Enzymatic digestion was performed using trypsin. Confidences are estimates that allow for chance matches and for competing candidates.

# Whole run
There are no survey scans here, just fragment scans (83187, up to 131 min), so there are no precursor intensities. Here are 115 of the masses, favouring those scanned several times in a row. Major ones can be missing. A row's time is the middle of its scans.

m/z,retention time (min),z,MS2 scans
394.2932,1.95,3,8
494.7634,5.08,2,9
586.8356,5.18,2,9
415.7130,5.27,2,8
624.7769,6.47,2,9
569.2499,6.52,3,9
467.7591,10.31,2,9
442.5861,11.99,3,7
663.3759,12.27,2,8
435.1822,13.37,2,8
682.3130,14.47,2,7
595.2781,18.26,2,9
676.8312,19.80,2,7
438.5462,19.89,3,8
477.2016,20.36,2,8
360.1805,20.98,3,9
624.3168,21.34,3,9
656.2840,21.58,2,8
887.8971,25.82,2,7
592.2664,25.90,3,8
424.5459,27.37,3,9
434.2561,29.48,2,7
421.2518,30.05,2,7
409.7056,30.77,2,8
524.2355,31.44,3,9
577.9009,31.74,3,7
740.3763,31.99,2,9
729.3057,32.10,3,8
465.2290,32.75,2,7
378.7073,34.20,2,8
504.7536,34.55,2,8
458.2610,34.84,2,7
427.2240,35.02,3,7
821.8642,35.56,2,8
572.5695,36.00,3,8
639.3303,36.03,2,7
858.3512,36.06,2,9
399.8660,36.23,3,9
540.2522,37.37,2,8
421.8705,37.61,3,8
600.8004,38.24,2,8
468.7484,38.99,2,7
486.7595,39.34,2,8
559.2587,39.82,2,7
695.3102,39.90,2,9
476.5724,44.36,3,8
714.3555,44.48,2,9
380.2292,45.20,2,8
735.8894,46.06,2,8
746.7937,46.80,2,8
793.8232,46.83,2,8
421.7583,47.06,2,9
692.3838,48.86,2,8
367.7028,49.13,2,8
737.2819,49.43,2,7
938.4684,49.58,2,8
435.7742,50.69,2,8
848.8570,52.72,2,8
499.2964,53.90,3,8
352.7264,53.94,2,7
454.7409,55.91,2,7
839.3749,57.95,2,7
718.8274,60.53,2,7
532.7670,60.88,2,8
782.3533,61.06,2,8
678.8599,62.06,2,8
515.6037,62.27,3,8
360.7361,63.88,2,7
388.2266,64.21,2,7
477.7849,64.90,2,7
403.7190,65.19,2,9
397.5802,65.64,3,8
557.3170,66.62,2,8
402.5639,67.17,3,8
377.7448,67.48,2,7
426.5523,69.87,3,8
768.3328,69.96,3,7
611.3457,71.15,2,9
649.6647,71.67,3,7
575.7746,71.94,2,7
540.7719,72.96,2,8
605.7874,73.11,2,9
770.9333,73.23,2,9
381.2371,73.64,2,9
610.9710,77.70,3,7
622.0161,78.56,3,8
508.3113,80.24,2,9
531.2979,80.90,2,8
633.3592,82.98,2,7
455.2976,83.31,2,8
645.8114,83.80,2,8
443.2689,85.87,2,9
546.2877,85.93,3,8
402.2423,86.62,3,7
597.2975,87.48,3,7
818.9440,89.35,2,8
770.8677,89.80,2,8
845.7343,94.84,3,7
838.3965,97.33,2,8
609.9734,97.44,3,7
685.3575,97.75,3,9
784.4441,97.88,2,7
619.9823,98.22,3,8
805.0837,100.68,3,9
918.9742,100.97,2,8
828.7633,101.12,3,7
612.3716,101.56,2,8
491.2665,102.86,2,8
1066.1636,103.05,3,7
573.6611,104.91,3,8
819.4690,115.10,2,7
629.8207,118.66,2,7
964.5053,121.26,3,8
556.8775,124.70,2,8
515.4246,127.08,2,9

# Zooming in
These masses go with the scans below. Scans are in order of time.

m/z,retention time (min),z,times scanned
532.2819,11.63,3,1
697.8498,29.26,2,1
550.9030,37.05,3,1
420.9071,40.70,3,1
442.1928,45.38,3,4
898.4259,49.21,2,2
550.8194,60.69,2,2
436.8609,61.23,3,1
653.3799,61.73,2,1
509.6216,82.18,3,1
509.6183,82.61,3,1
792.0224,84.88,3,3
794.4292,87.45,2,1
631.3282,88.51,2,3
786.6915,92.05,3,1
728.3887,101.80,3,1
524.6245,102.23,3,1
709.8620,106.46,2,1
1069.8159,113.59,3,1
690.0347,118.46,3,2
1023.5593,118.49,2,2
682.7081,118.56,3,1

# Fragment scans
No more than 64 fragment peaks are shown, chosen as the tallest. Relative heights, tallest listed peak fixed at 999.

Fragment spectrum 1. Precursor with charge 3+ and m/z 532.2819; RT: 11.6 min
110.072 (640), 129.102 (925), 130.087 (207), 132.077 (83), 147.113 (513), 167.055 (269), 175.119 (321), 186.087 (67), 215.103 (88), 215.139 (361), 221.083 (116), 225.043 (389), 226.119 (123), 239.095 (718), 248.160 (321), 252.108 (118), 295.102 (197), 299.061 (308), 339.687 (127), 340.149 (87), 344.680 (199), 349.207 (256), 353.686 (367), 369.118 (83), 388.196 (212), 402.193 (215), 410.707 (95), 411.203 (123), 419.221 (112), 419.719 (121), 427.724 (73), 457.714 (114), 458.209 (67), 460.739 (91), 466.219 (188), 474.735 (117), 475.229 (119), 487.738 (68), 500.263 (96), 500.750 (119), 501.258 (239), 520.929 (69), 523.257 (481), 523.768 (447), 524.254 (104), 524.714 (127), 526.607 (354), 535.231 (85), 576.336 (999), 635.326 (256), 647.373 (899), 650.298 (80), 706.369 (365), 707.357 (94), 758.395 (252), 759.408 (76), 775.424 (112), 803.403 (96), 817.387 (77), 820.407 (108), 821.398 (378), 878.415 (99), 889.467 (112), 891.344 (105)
What each peak is: 147.11 is y1 | 248.16 is y2 | 349.21 is y3 | 576.34 is y6 | 647.37 is y7 | 775.42 is y8 | 889.47 is y9 | 252.11 is b2 | 635.33 is b6 | 706.37 is b7 | 353.69 is b7^2+ | 820.41 is b8 | 410.71 is b8^2+ | 474.74 is b9^2+ | 129.10 is y1-H2O | 130.09 is y1-NH3 | 758.40 is y8-NH3 | 344.68 is b7-H2O^2+ | 402.19 is b8-NH3^2+ | 466.22 is b9-NH3^2+ | 526.61 is parent-NH3^3+ | 186.09 is internal AN | 215.14 is internal IT | 110.07 is H immonium
Plausible peptides: {"HNKPSAANQAGGITTK": "99%"}

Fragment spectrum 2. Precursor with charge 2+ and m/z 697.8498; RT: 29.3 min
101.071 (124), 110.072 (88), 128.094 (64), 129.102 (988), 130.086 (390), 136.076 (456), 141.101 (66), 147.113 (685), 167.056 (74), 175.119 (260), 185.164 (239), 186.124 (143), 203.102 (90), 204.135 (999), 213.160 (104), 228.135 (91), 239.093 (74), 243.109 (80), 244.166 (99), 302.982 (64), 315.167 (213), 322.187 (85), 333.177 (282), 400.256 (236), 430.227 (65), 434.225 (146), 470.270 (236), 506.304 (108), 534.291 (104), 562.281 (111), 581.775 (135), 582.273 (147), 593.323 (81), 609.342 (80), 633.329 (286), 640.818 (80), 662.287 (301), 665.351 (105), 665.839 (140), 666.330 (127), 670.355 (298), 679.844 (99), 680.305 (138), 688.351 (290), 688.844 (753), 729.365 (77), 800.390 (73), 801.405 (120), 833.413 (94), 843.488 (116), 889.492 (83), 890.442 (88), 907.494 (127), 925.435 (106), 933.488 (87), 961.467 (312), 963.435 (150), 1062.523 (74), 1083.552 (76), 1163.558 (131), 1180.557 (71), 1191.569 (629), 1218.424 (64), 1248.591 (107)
What each peak is: none
Plausible peptides: unidentified

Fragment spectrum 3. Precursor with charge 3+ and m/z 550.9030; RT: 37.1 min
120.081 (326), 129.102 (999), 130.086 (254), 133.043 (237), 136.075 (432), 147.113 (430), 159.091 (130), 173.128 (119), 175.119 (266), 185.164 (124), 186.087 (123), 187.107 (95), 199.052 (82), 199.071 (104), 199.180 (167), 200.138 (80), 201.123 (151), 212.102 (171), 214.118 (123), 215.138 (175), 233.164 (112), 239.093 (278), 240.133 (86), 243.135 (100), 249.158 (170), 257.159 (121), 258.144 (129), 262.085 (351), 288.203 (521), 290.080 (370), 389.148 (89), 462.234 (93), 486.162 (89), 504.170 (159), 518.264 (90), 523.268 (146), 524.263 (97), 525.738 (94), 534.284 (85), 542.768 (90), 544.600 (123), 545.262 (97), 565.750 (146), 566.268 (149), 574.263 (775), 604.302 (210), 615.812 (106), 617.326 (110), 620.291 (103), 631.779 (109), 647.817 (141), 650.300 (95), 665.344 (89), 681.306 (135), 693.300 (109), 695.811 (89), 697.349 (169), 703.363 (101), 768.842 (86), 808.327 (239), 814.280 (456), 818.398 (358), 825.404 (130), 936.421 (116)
What each peak is: 147.11 is y1 | 462.23 is y3 | 693.30 is y5 | 808.33 is y6 | 936.42 is y7 | 525.74 is y8^2+ | 574.26 is y9^2+ | 631.78 is y10^2+ | 681.31 is y11^2+ | 290.08 is b2 | 389.15 is b3 | 504.17 is b4 | 129.10 is y1-H2O | 130.09 is y1-NH3 | 258.14 is y2-H2O | 565.75 is y9-NH3^2+ | 486.16 is b4-H2O | 133.04 is a1 | 262.09 is a2 | 159.09 is W immonium
Plausible peptides: {"C[Carbamidomethyl]EVDPNKDC[Carbamidomethyl]AWEK": "99%"}

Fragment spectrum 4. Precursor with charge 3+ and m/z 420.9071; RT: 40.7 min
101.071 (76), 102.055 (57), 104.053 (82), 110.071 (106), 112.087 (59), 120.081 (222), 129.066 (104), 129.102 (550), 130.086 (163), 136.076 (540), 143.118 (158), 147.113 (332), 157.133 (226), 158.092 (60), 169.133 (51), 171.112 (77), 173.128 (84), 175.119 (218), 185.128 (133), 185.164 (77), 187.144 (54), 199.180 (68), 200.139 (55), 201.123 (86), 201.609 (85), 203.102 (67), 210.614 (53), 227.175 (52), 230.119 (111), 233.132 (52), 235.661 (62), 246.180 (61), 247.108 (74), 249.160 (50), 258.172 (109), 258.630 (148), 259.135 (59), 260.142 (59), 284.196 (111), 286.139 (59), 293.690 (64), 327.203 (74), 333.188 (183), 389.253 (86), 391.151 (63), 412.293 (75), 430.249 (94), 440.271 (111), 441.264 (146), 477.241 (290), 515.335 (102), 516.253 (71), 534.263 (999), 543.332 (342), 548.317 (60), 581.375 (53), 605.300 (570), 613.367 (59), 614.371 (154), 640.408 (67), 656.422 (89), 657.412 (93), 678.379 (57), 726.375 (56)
What each peak is: 175.12 is y1 | 333.19 is y3 | 210.61 is y4^2+ | 477.24 is y5 | 534.26 is y6 | 605.30 is y7 | 260.14 is b2 | 430.25 is b4 | 543.33 is b5 | 656.42 is b6 | 158.09 is y1-NH3 | 201.61 is y4-H2O^2+ | 230.12 is y5-H2O^2+ | 516.25 is y6-H2O | 258.63 is y6-H2O^2+ | 515.34 is a5 | 284.20 is internal GII | 412.29 is internal KGII | 104.05 is M immonium | 112.09 is R-NH3 immonium
Plausible peptides: {"MKGIILAGGSGTR": "99%"}

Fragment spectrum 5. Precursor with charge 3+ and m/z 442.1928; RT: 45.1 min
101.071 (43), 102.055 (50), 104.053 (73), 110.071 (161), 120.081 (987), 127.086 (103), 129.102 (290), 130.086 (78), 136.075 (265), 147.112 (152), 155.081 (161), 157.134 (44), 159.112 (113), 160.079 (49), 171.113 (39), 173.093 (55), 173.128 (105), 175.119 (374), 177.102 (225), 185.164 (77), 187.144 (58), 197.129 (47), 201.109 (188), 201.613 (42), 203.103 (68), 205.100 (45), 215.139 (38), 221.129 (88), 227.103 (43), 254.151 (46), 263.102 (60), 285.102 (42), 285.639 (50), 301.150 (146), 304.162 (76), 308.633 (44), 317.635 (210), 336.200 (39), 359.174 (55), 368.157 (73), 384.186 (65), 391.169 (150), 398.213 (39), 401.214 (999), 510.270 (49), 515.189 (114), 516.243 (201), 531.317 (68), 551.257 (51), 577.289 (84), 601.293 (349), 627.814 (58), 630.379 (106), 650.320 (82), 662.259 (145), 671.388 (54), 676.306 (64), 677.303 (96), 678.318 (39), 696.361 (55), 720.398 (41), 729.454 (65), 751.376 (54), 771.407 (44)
What each peak is: 175.12 is y1 | 304.16 is y2 | 401.21 is y3 | 201.11 is y3^2+ | 516.24 is y4 | 368.16 is b3 | 515.19 is b4 | 662.26 is b5 | 384.19 is y3-NH3 | 203.10 is a2 | 227.10 is internal PE | 263.10 is internal FD | 285.10 is internal HM[Oxidation] | 102.06 is E immonium | 104.05 is M immonium | 110.07 is H immonium | 120.08 is F immonium | 201.61 is y3^2+ 13C
Plausible peptides: {"TEHM[Oxidation]FFDPER": "99%"}

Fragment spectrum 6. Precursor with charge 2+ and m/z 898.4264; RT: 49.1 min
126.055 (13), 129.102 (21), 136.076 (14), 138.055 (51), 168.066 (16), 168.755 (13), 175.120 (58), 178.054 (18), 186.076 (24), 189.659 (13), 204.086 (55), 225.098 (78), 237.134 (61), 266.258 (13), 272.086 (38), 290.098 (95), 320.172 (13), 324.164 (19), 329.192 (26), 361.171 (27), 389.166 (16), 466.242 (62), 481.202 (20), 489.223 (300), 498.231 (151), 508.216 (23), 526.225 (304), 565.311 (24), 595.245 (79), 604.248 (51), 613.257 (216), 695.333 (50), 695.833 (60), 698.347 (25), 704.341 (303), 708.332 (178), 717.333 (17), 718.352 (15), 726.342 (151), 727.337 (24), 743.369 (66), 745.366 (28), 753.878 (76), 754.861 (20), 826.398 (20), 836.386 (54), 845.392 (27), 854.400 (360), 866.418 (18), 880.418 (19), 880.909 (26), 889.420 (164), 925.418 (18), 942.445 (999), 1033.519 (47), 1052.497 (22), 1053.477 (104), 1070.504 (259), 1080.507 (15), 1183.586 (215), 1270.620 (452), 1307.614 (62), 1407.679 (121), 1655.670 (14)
What each peak is: 175.12 is y1 | 329.19 is y3 | 489.22 is y4 | 604.25 is y5 | 717.33 is y6 | 845.39 is y7 | 942.45 is y8 | 1070.50 is y9 | 1183.59 is y10 | 1270.62 is y11 | 1407.68 is y12 | 704.34 is y12^2+ | 753.88 is y13^2+ | 290.10 is b3 | 389.17 is b4 | 526.23 is b5 | 613.26 is b6 | 726.34 is b7 | 854.40 is b8 | 1307.61 is b12 | 925.42 is y8-NH3 | 1052.50 is y9-H2O | 1053.48 is y9-NH3 | 695.33 is y12-H2O^2+ | 695.83 is y12-NH3^2+ | 745.37 is y13-NH3^2+ | 272.09 is b3-H2O | 508.22 is b5-H2O | 595.25 is b6-H2O | 708.33 is b7-H2O | 836.39 is b8-H2O | 361.17 is a4 | 498.23 is a5 | 698.35 is a7 | 889.42 is parent-H2O^2+ | 225.10 is internal HS | 237.13 is internal VH | 324.16 is internal VHS | 466.24 is internal HSLQ
Plausible peptides: {"SSDVHSLQPQLDC[Carbamidomethyl]GPR": "99%"}

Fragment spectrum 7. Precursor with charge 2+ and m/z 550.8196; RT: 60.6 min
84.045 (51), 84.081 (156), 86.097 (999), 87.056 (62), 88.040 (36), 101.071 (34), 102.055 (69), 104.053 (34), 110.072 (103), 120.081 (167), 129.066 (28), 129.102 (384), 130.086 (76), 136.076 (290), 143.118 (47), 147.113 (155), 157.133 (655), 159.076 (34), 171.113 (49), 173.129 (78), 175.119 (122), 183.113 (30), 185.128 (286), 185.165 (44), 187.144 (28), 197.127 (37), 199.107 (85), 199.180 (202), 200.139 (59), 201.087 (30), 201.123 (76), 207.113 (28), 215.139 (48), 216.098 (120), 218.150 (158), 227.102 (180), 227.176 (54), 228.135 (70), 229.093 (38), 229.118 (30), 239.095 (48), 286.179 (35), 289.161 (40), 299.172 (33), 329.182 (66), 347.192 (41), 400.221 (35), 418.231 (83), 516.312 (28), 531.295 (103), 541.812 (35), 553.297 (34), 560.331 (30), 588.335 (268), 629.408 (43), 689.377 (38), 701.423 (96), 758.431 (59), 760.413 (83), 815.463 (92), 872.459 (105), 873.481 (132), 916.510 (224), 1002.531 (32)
What each peak is: 147.11 is y1 | 218.15 is y2 | 347.19 is y3 | 418.23 is y4 | 588.34 is y6 | 701.42 is y7 | 815.46 is y8 | 916.51 is y9 | 185.13 is b2 | 286.18 is b3 | 400.22 is b4 | 129.10 is y1-H2O | 130.09 is y1-NH3 | 200.14 is y2-H2O | 201.12 is y2-NH3 | 329.18 is y3-H2O | 553.30 is b6-NH3 | 157.13 is a2 | 541.81 is parent-H2O^2+ | 143.12 is internal LG-CO | 171.11 is internal LG | 187.14 is internal IT-CO | 197.13 is internal IT-H2O | 201.09 is internal AE | 215.14 is internal IT | 216.10 is internal TN | 228.14 is internal NL | 84.05 is E-H2O immonium | 84.08 is K-NH3 immonium | 86.10 is L/I immonium | 87.06 is N immonium | 102.06 is E immonium
Plausible peptides: {"AITNLGLAEAK": "99%"}

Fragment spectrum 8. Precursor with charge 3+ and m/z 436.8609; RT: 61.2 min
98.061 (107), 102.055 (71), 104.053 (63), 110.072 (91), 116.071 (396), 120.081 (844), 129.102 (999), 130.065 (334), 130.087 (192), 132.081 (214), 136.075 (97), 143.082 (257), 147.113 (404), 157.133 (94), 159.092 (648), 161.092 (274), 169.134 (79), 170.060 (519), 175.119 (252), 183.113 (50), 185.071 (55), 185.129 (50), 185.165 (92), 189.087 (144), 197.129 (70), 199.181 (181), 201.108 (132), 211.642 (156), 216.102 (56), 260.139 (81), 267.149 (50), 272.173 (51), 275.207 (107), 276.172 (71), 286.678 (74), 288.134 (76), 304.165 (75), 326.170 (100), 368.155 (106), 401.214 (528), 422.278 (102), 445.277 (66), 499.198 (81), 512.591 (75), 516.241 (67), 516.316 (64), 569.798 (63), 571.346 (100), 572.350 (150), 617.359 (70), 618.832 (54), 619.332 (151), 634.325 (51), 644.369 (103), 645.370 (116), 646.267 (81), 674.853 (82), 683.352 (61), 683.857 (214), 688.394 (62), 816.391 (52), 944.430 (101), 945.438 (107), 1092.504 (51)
Compared with scan 5, the neutral mass is about 16.00 Da lighter. Recurring here: scan 5's b3, y1, y2, y3, y3^2+ and y4. Shifted by that mass: that scan's b4 to 499.20, b5 to 646.27.
What each peak is: 175.12 is y1 | 304.17 is y2 | 401.21 is y3 | 201.11 is y3^2+ | 516.24 is y4 | 368.16 is b3 | 499.20 is b4 | 646.27 is b5 | 102.06 is E immonium | 104.05 is M immonium | 110.07 is H immonium | 120.08 is F immonium
Plausible peptides: {"TEHMFFDPER": "99%"}

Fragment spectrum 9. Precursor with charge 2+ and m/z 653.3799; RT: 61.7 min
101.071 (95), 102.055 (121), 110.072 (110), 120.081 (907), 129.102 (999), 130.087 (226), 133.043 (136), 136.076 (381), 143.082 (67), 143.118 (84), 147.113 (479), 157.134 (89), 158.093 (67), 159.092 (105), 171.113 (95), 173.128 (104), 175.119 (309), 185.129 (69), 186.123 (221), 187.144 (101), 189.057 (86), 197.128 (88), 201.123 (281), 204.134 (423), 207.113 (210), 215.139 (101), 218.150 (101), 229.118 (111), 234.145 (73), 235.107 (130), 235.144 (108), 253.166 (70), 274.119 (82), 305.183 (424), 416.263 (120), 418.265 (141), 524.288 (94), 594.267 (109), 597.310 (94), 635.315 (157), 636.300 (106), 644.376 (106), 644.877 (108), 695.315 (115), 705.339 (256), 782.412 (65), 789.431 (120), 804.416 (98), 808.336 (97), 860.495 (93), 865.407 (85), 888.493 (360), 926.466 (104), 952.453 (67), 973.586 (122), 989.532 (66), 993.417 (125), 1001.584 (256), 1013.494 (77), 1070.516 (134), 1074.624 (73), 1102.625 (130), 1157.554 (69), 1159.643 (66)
What each peak is: 147.11 is y1 | 204.13 is y2 | 305.18 is y3 | 418.27 is y4 | 789.43 is b7 | 888.49 is b8 | 1001.58 is b9 | 1102.63 is b10 | 1159.64 is b11 | 129.10 is y1-H2O | 130.09 is y1-NH3 | 186.12 is y2-H2O | 253.17 is b2-NH3 | 860.50 is a8 | 973.59 is a9 | 1074.62 is a10 | 644.38 is parent-H2O^2+ | 102.06 is E immonium | 136.08 is Y immonium | 644.88 is parent-H2O^2+ 13C
Plausible peptides: {"IRGLYEGVLTGK": "90%"}

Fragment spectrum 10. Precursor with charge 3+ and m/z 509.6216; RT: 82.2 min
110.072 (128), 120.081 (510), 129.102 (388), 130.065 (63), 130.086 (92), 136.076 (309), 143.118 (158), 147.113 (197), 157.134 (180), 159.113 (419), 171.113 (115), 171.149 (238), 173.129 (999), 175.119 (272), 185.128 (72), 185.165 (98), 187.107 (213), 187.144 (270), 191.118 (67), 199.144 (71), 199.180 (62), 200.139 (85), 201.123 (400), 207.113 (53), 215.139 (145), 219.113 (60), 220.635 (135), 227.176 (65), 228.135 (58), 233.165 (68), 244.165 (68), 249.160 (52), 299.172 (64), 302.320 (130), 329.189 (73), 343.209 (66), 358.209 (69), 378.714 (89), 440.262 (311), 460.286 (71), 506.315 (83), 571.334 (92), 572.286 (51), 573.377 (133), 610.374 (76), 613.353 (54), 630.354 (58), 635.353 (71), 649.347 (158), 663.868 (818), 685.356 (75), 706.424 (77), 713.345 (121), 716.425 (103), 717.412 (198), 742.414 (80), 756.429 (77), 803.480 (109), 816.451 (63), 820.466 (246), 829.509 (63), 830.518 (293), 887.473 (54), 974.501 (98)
What each peak is: 175.12 is y1 | 343.21 is y3 | 440.26 is y4 | 220.64 is y4^2+ | 571.33 is y10^2+ | 635.35 is y11^2+ | 663.87 is y12^2+ | 201.12 is b2 | 974.50 is b9 | 820.47 is y8-H2O | 173.13 is a2 | 299.17 is internal LGQ | 120.08 is F immonium
Plausible peptides: {"SLGQFRLDGIPPAR": "99%"}

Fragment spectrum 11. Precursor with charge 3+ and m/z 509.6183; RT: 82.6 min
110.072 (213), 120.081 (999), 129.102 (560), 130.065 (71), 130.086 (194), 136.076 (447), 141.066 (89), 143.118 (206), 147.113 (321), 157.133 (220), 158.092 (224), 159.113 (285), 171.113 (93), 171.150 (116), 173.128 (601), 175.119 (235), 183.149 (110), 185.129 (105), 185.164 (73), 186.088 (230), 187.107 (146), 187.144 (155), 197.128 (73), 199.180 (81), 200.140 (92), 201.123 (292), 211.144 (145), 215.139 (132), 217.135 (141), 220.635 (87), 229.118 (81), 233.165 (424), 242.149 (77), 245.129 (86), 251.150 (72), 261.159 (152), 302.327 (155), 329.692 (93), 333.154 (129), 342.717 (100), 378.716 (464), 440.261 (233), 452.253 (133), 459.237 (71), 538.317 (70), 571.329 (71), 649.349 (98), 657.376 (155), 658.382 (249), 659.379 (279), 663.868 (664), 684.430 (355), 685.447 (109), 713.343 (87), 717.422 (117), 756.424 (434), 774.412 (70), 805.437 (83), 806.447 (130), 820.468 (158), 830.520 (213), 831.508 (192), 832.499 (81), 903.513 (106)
Same precursor as scan 10 and at about the same time. Recurring here: that scan's b2, y1, y4, y4^2+, y10^2+ and y12^2+.
What each peak is: 175.12 is y1 | 440.26 is y4 | 220.64 is y4^2+ | 571.33 is y10^2+ | 663.87 is y12^2+ | 201.12 is b2 | 158.09 is y1-NH3 | 820.47 is y8-H2O | 173.13 is a2 | 333.15 is internal GQF | 120.08 is F immonium
Plausible peptides: {"SLGQFRLDGIPPAR": "90%"}

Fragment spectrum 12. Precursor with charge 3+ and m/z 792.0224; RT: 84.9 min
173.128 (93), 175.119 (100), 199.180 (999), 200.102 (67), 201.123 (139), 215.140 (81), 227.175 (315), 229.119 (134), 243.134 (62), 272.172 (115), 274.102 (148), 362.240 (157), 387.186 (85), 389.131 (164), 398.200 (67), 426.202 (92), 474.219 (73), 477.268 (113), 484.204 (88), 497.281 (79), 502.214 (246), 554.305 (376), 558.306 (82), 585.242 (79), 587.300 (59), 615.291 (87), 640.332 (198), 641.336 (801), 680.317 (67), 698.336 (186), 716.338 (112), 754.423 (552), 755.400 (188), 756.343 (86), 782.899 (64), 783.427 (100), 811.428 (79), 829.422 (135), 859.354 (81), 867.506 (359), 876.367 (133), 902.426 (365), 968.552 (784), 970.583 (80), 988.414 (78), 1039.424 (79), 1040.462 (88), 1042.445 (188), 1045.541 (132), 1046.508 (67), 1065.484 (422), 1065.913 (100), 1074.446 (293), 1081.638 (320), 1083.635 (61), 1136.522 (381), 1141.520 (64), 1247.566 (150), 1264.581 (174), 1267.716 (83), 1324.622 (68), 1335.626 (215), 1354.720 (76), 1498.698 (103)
What each peak is: 362.24 is y3 | 477.27 is y4 | 640.33 is y5 | 902.43 is y7 | 1065.48 is y8 | 1136.52 is y9 | 1264.58 is y10 | 1335.63 is y11 | 1498.70 is y12 | 988.41 is y16^2+ | 1074.45 is y18^2+ | 227.18 is b2 | 876.37 is b8 | 1039.42 is b9 | 1247.57 is y10-NH3 | 1042.45 is y18-CH4SO^2+ | 1065.91 is y18-NH3^2+ | 859.35 is b8-NH3 | 199.18 is a2
Plausible peptides: {"IIGDNTDM[Oxidation]YAQAYFDYDSKK": "99%"}

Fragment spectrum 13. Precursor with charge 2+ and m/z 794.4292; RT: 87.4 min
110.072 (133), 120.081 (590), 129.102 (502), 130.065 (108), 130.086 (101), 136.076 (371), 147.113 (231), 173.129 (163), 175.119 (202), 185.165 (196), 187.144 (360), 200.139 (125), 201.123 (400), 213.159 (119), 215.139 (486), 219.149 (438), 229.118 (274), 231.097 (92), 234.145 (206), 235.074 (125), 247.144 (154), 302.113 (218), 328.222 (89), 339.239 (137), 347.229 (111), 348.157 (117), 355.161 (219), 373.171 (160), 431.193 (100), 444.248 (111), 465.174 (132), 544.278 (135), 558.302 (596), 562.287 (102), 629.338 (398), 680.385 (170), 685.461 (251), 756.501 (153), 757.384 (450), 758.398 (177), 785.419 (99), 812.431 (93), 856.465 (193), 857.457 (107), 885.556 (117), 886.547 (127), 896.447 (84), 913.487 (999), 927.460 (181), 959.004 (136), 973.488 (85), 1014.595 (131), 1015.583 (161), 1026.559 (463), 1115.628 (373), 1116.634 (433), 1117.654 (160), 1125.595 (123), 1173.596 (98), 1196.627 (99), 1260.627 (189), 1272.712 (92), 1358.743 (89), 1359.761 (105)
What each peak is: 175.12 is y1 | 558.30 is y5 | 629.34 is y6 | 757.38 is y7 | 856.47 is y8 | 913.49 is y9 | 1026.56 is y10 | 1173.60 is y11 | 1260.63 is y12 | 215.14 is b2 | 328.22 is b3 | 562.29 is b5 | 896.45 is y9-NH3 | 544.28 is b5-H2O | 187.14 is a2 | 785.42 is parent-H2O^2+ | 348.16 is internal LSM[Oxidation]
Plausible peptides: {"TLLSM[Oxidation]IGVQAPANTR": "99%"}

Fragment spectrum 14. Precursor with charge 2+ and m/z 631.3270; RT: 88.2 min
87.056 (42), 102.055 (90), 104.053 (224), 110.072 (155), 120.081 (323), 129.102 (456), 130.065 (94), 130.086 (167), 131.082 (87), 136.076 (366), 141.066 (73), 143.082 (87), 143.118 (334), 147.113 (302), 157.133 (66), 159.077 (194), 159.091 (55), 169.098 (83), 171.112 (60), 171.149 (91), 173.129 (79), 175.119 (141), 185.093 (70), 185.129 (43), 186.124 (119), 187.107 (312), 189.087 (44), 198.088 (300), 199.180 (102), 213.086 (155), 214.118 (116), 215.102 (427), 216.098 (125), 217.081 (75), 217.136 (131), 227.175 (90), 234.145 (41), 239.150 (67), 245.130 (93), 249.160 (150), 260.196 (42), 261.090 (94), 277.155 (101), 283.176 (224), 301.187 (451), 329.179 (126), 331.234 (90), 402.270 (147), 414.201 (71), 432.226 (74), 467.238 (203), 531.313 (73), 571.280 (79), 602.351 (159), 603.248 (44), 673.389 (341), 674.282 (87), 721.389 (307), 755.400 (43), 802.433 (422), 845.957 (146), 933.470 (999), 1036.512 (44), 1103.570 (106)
What each peak is: 147.11 is y1 | 933.47 is y9 | 467.24 is y9^2+ | 1103.57 is y11 | 159.08 is b2 | 216.10 is b3 | 329.18 is b4 | 129.10 is y1-H2O | 130.09 is y1-NH3 | 141.07 is b2-H2O | 198.09 is b3-H2O | 131.08 is a2 | 301.19 is a4 | 104.05 is M immonium
Plausible peptides: {"TGGLGDVM[Oxidation]SALPK": "90%"}

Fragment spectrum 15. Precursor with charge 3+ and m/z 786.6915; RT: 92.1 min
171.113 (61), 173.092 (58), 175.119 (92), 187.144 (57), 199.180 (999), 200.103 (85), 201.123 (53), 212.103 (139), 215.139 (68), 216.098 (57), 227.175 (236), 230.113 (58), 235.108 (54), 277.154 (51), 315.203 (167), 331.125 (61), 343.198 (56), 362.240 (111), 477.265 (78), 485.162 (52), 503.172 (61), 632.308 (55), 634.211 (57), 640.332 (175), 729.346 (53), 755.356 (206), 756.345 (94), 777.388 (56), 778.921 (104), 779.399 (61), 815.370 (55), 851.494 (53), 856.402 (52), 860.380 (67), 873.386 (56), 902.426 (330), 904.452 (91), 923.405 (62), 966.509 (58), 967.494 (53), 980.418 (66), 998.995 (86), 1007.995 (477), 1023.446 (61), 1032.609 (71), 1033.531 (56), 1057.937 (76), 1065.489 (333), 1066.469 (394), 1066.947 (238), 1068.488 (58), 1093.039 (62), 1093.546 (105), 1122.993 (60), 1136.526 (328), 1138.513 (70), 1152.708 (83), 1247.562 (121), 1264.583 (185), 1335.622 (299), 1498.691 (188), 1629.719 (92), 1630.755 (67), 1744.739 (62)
Against scan 12, the neutral mass is about 15.99 Da lighter. Shared peaks include scan 12's y4, y5, y7, y8, y9, y10, y11 and y12. Shifted by that mass, divided by the ion's charge: scan 12's b8 to 860.38, b9 to 1023.45, y16^2+ to 980.42.
What each peak is: 362.24 is y3 | 477.27 is y4 | 640.33 is y5 | 755.36 is y6 | 902.43 is y7 | 1065.49 is y8 | 1136.53 is y9 | 1264.58 is y10 | 1335.62 is y11 | 1498.69 is y12 | 1629.72 is y13 | 815.37 is y13^2+ | 1744.74 is y14 | 923.41 is y15^2+ | 980.42 is y16^2+ | 1122.99 is y19^2+ | 227.18 is b2 | 729.35 is b7 | 860.38 is b8 | 1023.45 is b9 | 1247.56 is y10-NH3 | 1057.94 is y18-NH3^2+ | 199.18 is a2 | 171.11 is internal IG | 200.10 is internal AQ | 216.10 is internal NT | 235.11 is internal YA | 331.13 is internal DNT
Plausible peptides: {"IIGDNTDMYAQAYFDYDSKK": "99%"}

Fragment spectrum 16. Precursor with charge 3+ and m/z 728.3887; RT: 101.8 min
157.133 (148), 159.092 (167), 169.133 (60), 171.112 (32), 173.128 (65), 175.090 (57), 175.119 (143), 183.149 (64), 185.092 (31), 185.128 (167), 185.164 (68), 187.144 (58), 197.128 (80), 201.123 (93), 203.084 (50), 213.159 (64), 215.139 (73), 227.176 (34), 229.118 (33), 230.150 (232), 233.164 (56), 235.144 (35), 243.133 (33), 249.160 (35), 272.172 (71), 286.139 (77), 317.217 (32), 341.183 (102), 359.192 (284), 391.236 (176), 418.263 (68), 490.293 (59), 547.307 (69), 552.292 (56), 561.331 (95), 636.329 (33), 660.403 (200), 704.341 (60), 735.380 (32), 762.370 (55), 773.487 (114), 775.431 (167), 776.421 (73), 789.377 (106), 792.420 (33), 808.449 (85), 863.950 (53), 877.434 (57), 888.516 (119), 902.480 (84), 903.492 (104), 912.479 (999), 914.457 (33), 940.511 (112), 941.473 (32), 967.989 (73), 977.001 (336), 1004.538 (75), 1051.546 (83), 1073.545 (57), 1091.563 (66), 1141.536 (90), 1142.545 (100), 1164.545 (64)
What each peak is: 317.22 is y3 | 418.26 is y4 | 547.31 is y5 | 660.40 is y6 | 773.49 is y7 | 789.38 is b7 | 902.48 is b8 | 704.34 is b13^2+ | 201.12 is y4-NH3^2+
Plausible peptides: {"KAPTFDELSTSTEILETGIK via the M+3 peak": "90%"}

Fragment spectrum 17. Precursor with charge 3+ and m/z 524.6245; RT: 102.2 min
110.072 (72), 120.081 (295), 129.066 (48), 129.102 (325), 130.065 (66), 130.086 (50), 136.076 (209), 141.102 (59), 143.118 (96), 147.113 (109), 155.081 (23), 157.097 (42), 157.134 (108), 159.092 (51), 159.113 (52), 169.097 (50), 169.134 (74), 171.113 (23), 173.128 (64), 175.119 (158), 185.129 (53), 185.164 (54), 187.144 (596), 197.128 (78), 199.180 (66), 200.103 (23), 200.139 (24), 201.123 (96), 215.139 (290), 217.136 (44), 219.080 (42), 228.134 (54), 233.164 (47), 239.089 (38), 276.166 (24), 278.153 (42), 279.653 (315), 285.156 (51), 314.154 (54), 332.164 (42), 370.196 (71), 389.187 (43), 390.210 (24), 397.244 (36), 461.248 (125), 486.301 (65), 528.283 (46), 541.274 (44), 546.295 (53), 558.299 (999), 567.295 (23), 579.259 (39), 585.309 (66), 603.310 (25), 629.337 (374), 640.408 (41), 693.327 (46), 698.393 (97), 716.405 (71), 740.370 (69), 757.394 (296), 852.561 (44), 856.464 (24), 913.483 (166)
Compared with scan 13, the neutral mass is about 15.99 Da lighter. Shared peaks include scan 13's b2, y1, y5, y6, y7, y8 and y9. Moved by the same mass: scan 13's b5 to 546.30.
What each peak is: 175.12 is y1 | 276.17 is y2 | 390.21 is y3 | 461.25 is y4 | 558.30 is y5 | 279.65 is y5^2+ | 629.34 is y6 | 757.39 is y7 | 856.46 is y8 | 913.48 is y9 | 215.14 is b2 | 546.30 is b5 | 716.41 is b7 | 541.27 is y5-NH3 | 740.37 is y7-NH3 | 370.20 is y7-H2O^2+ | 197.13 is b2-H2O | 397.24 is b4-H2O | 528.28 is b5-H2O | 698.39 is b7-H2O | 187.14 is a2 | 129.10 is internal GV-CO | 141.10 is internal AP-CO | 143.12 is internal IG-CO | 157.10 is internal GV | 169.10 is internal AP | 171.11 is internal IG | 173.13 is internal LS-CO | 200.10 is internal QA | 200.14 is internal VQ-CO | 201.12 is internal LS | 219.08 is internal SM | 228.13 is internal VQ | 285.16 is internal GVQ | 314.15 is internal LSM-H2O | 332.16 is internal LSM | 389.19 is internal SMIG
Plausible peptides: {"TLLSMIGVQAPANTR": "99%"}

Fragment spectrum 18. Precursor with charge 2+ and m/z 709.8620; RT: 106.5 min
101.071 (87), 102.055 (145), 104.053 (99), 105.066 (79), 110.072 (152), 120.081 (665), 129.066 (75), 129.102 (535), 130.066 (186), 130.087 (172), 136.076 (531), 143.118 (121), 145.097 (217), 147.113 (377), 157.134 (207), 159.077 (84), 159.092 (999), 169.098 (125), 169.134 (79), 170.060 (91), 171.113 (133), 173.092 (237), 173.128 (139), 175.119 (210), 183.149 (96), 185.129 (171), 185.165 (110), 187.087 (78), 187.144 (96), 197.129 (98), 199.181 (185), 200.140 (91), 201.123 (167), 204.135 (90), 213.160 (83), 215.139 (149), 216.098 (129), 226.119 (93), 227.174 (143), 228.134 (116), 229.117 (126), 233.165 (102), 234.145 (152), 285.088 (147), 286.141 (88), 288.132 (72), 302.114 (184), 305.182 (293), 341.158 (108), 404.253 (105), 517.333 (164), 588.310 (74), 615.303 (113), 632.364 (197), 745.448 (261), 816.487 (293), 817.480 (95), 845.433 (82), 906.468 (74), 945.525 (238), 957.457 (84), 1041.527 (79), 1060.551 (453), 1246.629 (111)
What each peak is: 147.11 is y1 | 234.15 is y2 | 305.18 is y3 | 404.25 is y4 | 517.33 is y5 | 632.36 is y6 | 745.45 is y7 | 816.49 is y8 | 945.53 is y9 | 1060.55 is y10 | 1246.63 is y11 | 173.09 is b2 | 129.10 is y1-H2O | 130.09 is y1-NH3 | 615.30 is y11-NH3^2+ | 341.16 is b3-H2O | 145.10 is a2 | 102.06 is E immonium | 159.09 is W immonium
Plausible peptides: {"ATWDEALDLVASK": "99%"}

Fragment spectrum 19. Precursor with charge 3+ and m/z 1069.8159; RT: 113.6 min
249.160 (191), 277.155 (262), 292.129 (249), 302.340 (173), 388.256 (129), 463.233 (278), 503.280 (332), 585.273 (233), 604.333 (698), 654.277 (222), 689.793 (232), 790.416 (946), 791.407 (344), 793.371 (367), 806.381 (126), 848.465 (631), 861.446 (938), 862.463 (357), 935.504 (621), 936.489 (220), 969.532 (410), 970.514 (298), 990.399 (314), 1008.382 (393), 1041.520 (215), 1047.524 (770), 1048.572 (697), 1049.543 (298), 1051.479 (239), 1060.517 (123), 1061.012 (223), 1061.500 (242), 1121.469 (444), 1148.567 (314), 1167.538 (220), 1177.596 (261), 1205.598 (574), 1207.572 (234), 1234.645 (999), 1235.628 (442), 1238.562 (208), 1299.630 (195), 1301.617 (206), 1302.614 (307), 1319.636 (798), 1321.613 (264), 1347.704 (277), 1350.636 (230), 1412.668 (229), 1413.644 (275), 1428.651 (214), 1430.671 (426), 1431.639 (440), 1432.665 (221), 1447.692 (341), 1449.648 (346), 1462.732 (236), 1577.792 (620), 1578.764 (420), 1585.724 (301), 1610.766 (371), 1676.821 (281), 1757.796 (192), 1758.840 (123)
What each peak is: 388.26 is y3 | 503.28 is y4 | 604.33 is y5 | 790.42 is y6 | 861.45 is y7 | 1047.52 is y8 | 1148.57 is y9 | 1205.60 is y10 | 1319.64 is y11 | 1447.69 is y12 | 1610.77 is y13 | 1757.80 is y14 | 1008.38 is b10 | 1121.47 is b11 | 1301.62 is y11-H2O | 1302.61 is y11-NH3 | 1430.67 is y12-NH3 | 990.40 is b10-H2O
Plausible peptides: {"TGDDANSEFALGEAAFYQNGTWAWTDLQK via the M+1 peak": "99%"}

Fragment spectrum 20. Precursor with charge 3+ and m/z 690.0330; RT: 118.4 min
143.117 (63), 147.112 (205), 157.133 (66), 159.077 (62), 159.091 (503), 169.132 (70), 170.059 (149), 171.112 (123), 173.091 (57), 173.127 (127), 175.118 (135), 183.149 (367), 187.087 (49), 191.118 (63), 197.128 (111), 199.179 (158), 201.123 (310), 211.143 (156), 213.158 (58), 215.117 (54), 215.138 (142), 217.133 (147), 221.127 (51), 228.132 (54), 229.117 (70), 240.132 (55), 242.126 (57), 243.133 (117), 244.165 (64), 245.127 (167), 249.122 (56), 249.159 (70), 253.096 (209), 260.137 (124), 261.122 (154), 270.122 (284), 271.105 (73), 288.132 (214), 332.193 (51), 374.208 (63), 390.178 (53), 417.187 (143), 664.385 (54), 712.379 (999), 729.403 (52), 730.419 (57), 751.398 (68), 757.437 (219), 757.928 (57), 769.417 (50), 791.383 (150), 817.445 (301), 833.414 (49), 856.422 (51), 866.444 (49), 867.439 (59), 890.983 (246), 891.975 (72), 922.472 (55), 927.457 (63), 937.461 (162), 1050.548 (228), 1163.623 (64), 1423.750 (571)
What each peak is: 147.11 is y1 | 332.19 is y3 | 866.44 is y8 | 937.46 is y9 | 1050.55 is y10 | 1163.62 is y11 | 1423.75 is y13 | 712.38 is y13^2+ | 817.45 is y15^2+ | 890.98 is y16^2+ | 288.13 is b2 | 201.12 is y2-NH3 | 270.12 is b2-H2O | 417.19 is b3-H2O | 260.14 is a2 | 143.12 is internal LG-CO | 171.11 is internal LG | 183.15 is internal PI-CO | 211.14 is internal PI | 217.13 is internal FP-CO | 221.13 is internal TF-CO | 228.13 is internal NL | 245.13 is internal FP | 249.12 is internal TF | 261.12 is internal PY | 374.21 is internal IPY | 159.09 is W immonium
Plausible peptides: {"WTFPIPYILADNLGLNAK and a sodium ion in place of a proton (+21.982 Da), position not fixed by the fragments": "90%"}

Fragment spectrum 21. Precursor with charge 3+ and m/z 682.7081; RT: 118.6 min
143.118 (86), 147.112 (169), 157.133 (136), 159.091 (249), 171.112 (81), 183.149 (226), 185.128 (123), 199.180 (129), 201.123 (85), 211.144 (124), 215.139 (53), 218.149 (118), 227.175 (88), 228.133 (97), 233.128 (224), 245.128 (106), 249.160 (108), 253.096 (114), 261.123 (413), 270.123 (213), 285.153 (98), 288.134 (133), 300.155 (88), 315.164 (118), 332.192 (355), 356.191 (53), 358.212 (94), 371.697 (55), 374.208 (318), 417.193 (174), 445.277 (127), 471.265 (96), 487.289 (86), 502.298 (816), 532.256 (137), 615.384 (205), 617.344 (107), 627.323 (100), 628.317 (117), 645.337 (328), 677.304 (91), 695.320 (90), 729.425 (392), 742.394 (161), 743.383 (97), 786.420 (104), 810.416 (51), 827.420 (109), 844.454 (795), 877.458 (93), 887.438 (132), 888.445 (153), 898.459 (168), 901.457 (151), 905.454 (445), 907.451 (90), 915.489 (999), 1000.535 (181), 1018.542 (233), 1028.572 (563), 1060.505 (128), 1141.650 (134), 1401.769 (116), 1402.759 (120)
Against scan 20, the neutral mass is about 21.97 Da lighter. Recurring here: that scan's b2, y1 and y3. Shifted by that mass: that scan's y8 to 844.45, y9 to 915.49, y10 to 1028.57, y11 to 1141.65, y13 to 1401.77.
What each peak is: 147.11 is y1 | 218.15 is y2 | 332.19 is y3 | 445.28 is y4 | 502.30 is y5 | 615.38 is y6 | 729.43 is y7 | 844.45 is y8 | 915.49 is y9 | 1028.57 is y10 | 1141.65 is y11 | 1401.77 is y13 | 288.13 is b2 | 532.26 is b4 | 645.34 is b5 | 742.39 is b6 | 905.45 is b7 | 1018.54 is b8 | 201.12 is y2-NH3 | 315.16 is y3-NH3 | 827.42 is y8-NH3 | 898.46 is y9-NH3 | 270.12 is b2-H2O | 417.19 is b3-H2O | 627.32 is b5-H2O | 887.44 is b7-H2O | 1000.54 is b8-H2O | 617.34 is a5 | 877.46 is a7 | 143.12 is internal LG-CO | 157.13 is internal LA-CO | 171.11 is internal LG | 183.15 is internal PI-CO | 185.13 is internal LA | 199.18 is internal IL-CO | 211.14 is internal PI | 227.18 is internal IL | 228.13 is internal NL | 233.13 is internal PY-CO | 245.13 is internal FP | 261.12 is internal PY | 285.15 is internal NLG | 300.16 is internal LAD | 356.19 is internal GLNA | 358.21 is internal FPI | 374.21 is internal IPY | 487.29 is internal IPYI | 159.09 is W immonium
Plausible peptides: {"WTFPIPYILADNLGLNAK": "99%"}

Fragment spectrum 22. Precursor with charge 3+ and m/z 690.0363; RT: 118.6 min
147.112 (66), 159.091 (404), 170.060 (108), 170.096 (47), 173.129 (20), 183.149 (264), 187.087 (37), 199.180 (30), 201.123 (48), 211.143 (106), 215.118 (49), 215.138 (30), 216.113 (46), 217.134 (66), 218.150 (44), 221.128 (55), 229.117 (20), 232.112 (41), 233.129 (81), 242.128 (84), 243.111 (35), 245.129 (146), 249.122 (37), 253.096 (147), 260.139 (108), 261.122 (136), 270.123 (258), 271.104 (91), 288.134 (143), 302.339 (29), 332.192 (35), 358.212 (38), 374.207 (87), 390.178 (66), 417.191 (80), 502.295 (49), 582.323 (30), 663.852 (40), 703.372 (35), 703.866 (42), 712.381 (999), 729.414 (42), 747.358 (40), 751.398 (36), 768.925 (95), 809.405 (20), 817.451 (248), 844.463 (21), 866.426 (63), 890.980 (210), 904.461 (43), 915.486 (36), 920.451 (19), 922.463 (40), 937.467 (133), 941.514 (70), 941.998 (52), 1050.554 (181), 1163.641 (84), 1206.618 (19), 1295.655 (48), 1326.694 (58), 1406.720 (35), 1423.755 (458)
Same precursor as scan 20 and at about the same time. Recurring here: scan 20's y8, y9, y10, y11, y13, y13^2+, y15^2+ and y16^2+.
What each peak is: 147.11 is y1 | 218.15 is y2 | 332.19 is y3 | 502.30 is y5 | 729.41 is y7 | 866.43 is y8 | 937.47 is y9 | 1050.55 is y10 | 1163.64 is y11 | 582.32 is y11^2+ | 1326.69 is y12 | 663.85 is y12^2+ | 1423.76 is y13 | 712.38 is y13^2+ | 768.93 is y14^2+ | 817.45 is y15^2+ | 890.98 is y16^2+ | 941.51 is y17^2+ | 288.13 is b2 | 201.12 is y2-NH3 | 920.45 is y9-NH3 | 1406.72 is y13-NH3 | 703.37 is y13-H2O^2+ | 703.87 is y13-NH3^2+ | 270.12 is b2-H2O | 417.19 is b3-H2O | 260.14 is a2 | 183.15 is internal PI-CO | 211.14 is internal PI | 217.13 is internal FP-CO | 221.13 is internal TF-CO | 233.13 is internal PY-CO | 245.13 is internal FP | 249.12 is internal TF | 261.12 is internal PY | 358.21 is internal FPI | 374.21 is internal IPY | 159.09 is W immonium
Plausible peptides: {"WTFPIPYILADNLGLNAK and a sodium ion in place of a proton (+21.982 Da), position not fixed by the fragments": "90%"}

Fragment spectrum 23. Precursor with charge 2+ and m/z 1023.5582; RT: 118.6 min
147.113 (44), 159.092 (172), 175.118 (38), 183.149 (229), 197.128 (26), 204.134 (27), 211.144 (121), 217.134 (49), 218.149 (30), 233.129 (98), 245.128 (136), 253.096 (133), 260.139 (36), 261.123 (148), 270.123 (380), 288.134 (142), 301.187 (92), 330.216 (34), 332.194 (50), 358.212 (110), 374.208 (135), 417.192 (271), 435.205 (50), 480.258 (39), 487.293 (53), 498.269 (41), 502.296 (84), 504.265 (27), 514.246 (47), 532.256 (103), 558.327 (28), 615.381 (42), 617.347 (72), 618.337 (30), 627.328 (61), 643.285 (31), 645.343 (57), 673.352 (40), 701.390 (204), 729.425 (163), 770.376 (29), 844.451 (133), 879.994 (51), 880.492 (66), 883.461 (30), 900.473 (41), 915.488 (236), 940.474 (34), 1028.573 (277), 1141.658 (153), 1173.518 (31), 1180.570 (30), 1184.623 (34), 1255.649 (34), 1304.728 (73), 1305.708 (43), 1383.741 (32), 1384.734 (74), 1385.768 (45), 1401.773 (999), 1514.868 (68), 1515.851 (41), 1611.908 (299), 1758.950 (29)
Same neutral mass as scan 21, in a different charge state and at about the same time. Recurring here: scan 21's y5, y6, y7, y8, y9, y10, y11 and y13.
What each peak is: 147.11 is y1 | 218.15 is y2 | 332.19 is y3 | 502.30 is y5 | 615.38 is y6 | 729.43 is y7 | 844.45 is y8 | 915.49 is y9 | 1028.57 is y10 | 1141.66 is y11 | 1304.73 is y12 | 1401.77 is y13 | 701.39 is y13^2+ | 1514.87 is y14 | 1611.91 is y15 | 879.99 is y16^2+ | 288.13 is b2 | 435.21 is b3 | 532.26 is b4 | 645.34 is b5 | 1384.73 is y13-NH3 | 270.12 is b2-H2O | 417.19 is b3-H2O | 514.25 is b4-H2O | 627.33 is b5-H2O | 260.14 is a2 | 617.35 is a5 | 183.15 is internal PI-CO | 211.14 is internal PI | 217.13 is internal FP-CO | 233.13 is internal PY-CO | 245.13 is internal FP | 261.12 is internal PY | 358.21 is internal FPI | 374.21 is internal IPY | 487.29 is internal IPYI | 558.33 is internal PYILA | 673.35 is internal PYILAD | 159.09 is W immonium | 880.49 is y16^2+ 13C
Plausible peptides: {"WTFPIPYILADNLGLNAK": "99%"}

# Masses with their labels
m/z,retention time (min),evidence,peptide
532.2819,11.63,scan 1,HNKPSAANQAGGITTK
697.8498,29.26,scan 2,not assigned
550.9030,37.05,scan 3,C[Carbamidomethyl]EVDPNKDC[Carbamidomethyl]AWEK
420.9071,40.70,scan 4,MKGIILAGGSGTR
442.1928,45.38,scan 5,TEHM[Oxidation]FFDPER
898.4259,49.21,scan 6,SSDVHSLQPQLDC[Carbamidomethyl]GPR
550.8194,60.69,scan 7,AITNLGLAEAK
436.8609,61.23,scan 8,TEHMFFDPER
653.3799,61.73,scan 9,IRGLYEGVLTGK
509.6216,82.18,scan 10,SLGQFRLDGIPPAR
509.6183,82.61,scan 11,SLGQFRLDGIPPAR
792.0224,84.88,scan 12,IIGDNTDM[Oxidation]YAQAYFDYDSKK
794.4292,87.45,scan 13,TLLSM[Oxidation]IGVQAPANTR
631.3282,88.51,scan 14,TGGLGDVM[Oxidation]SALPK
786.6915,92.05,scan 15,IIGDNTDMYAQAYFDYDSKK
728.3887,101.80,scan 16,KAPTFDELSTSTEILETGIK via the M+3 peak
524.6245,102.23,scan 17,TLLSMIGVQAPANTR
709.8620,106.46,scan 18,ATWDEALDLVASK
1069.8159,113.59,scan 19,TGDDANSEFALGEAAFYQNGTWAWTDLQK via the M+1 peak
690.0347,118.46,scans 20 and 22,WTFPIPYILADNLGLNAK + a sodium ion in place of a proton (+21.982 Da) (site open)
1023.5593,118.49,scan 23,WTFPIPYILADNLGLNAK
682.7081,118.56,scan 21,WTFPIPYILADNLGLNAK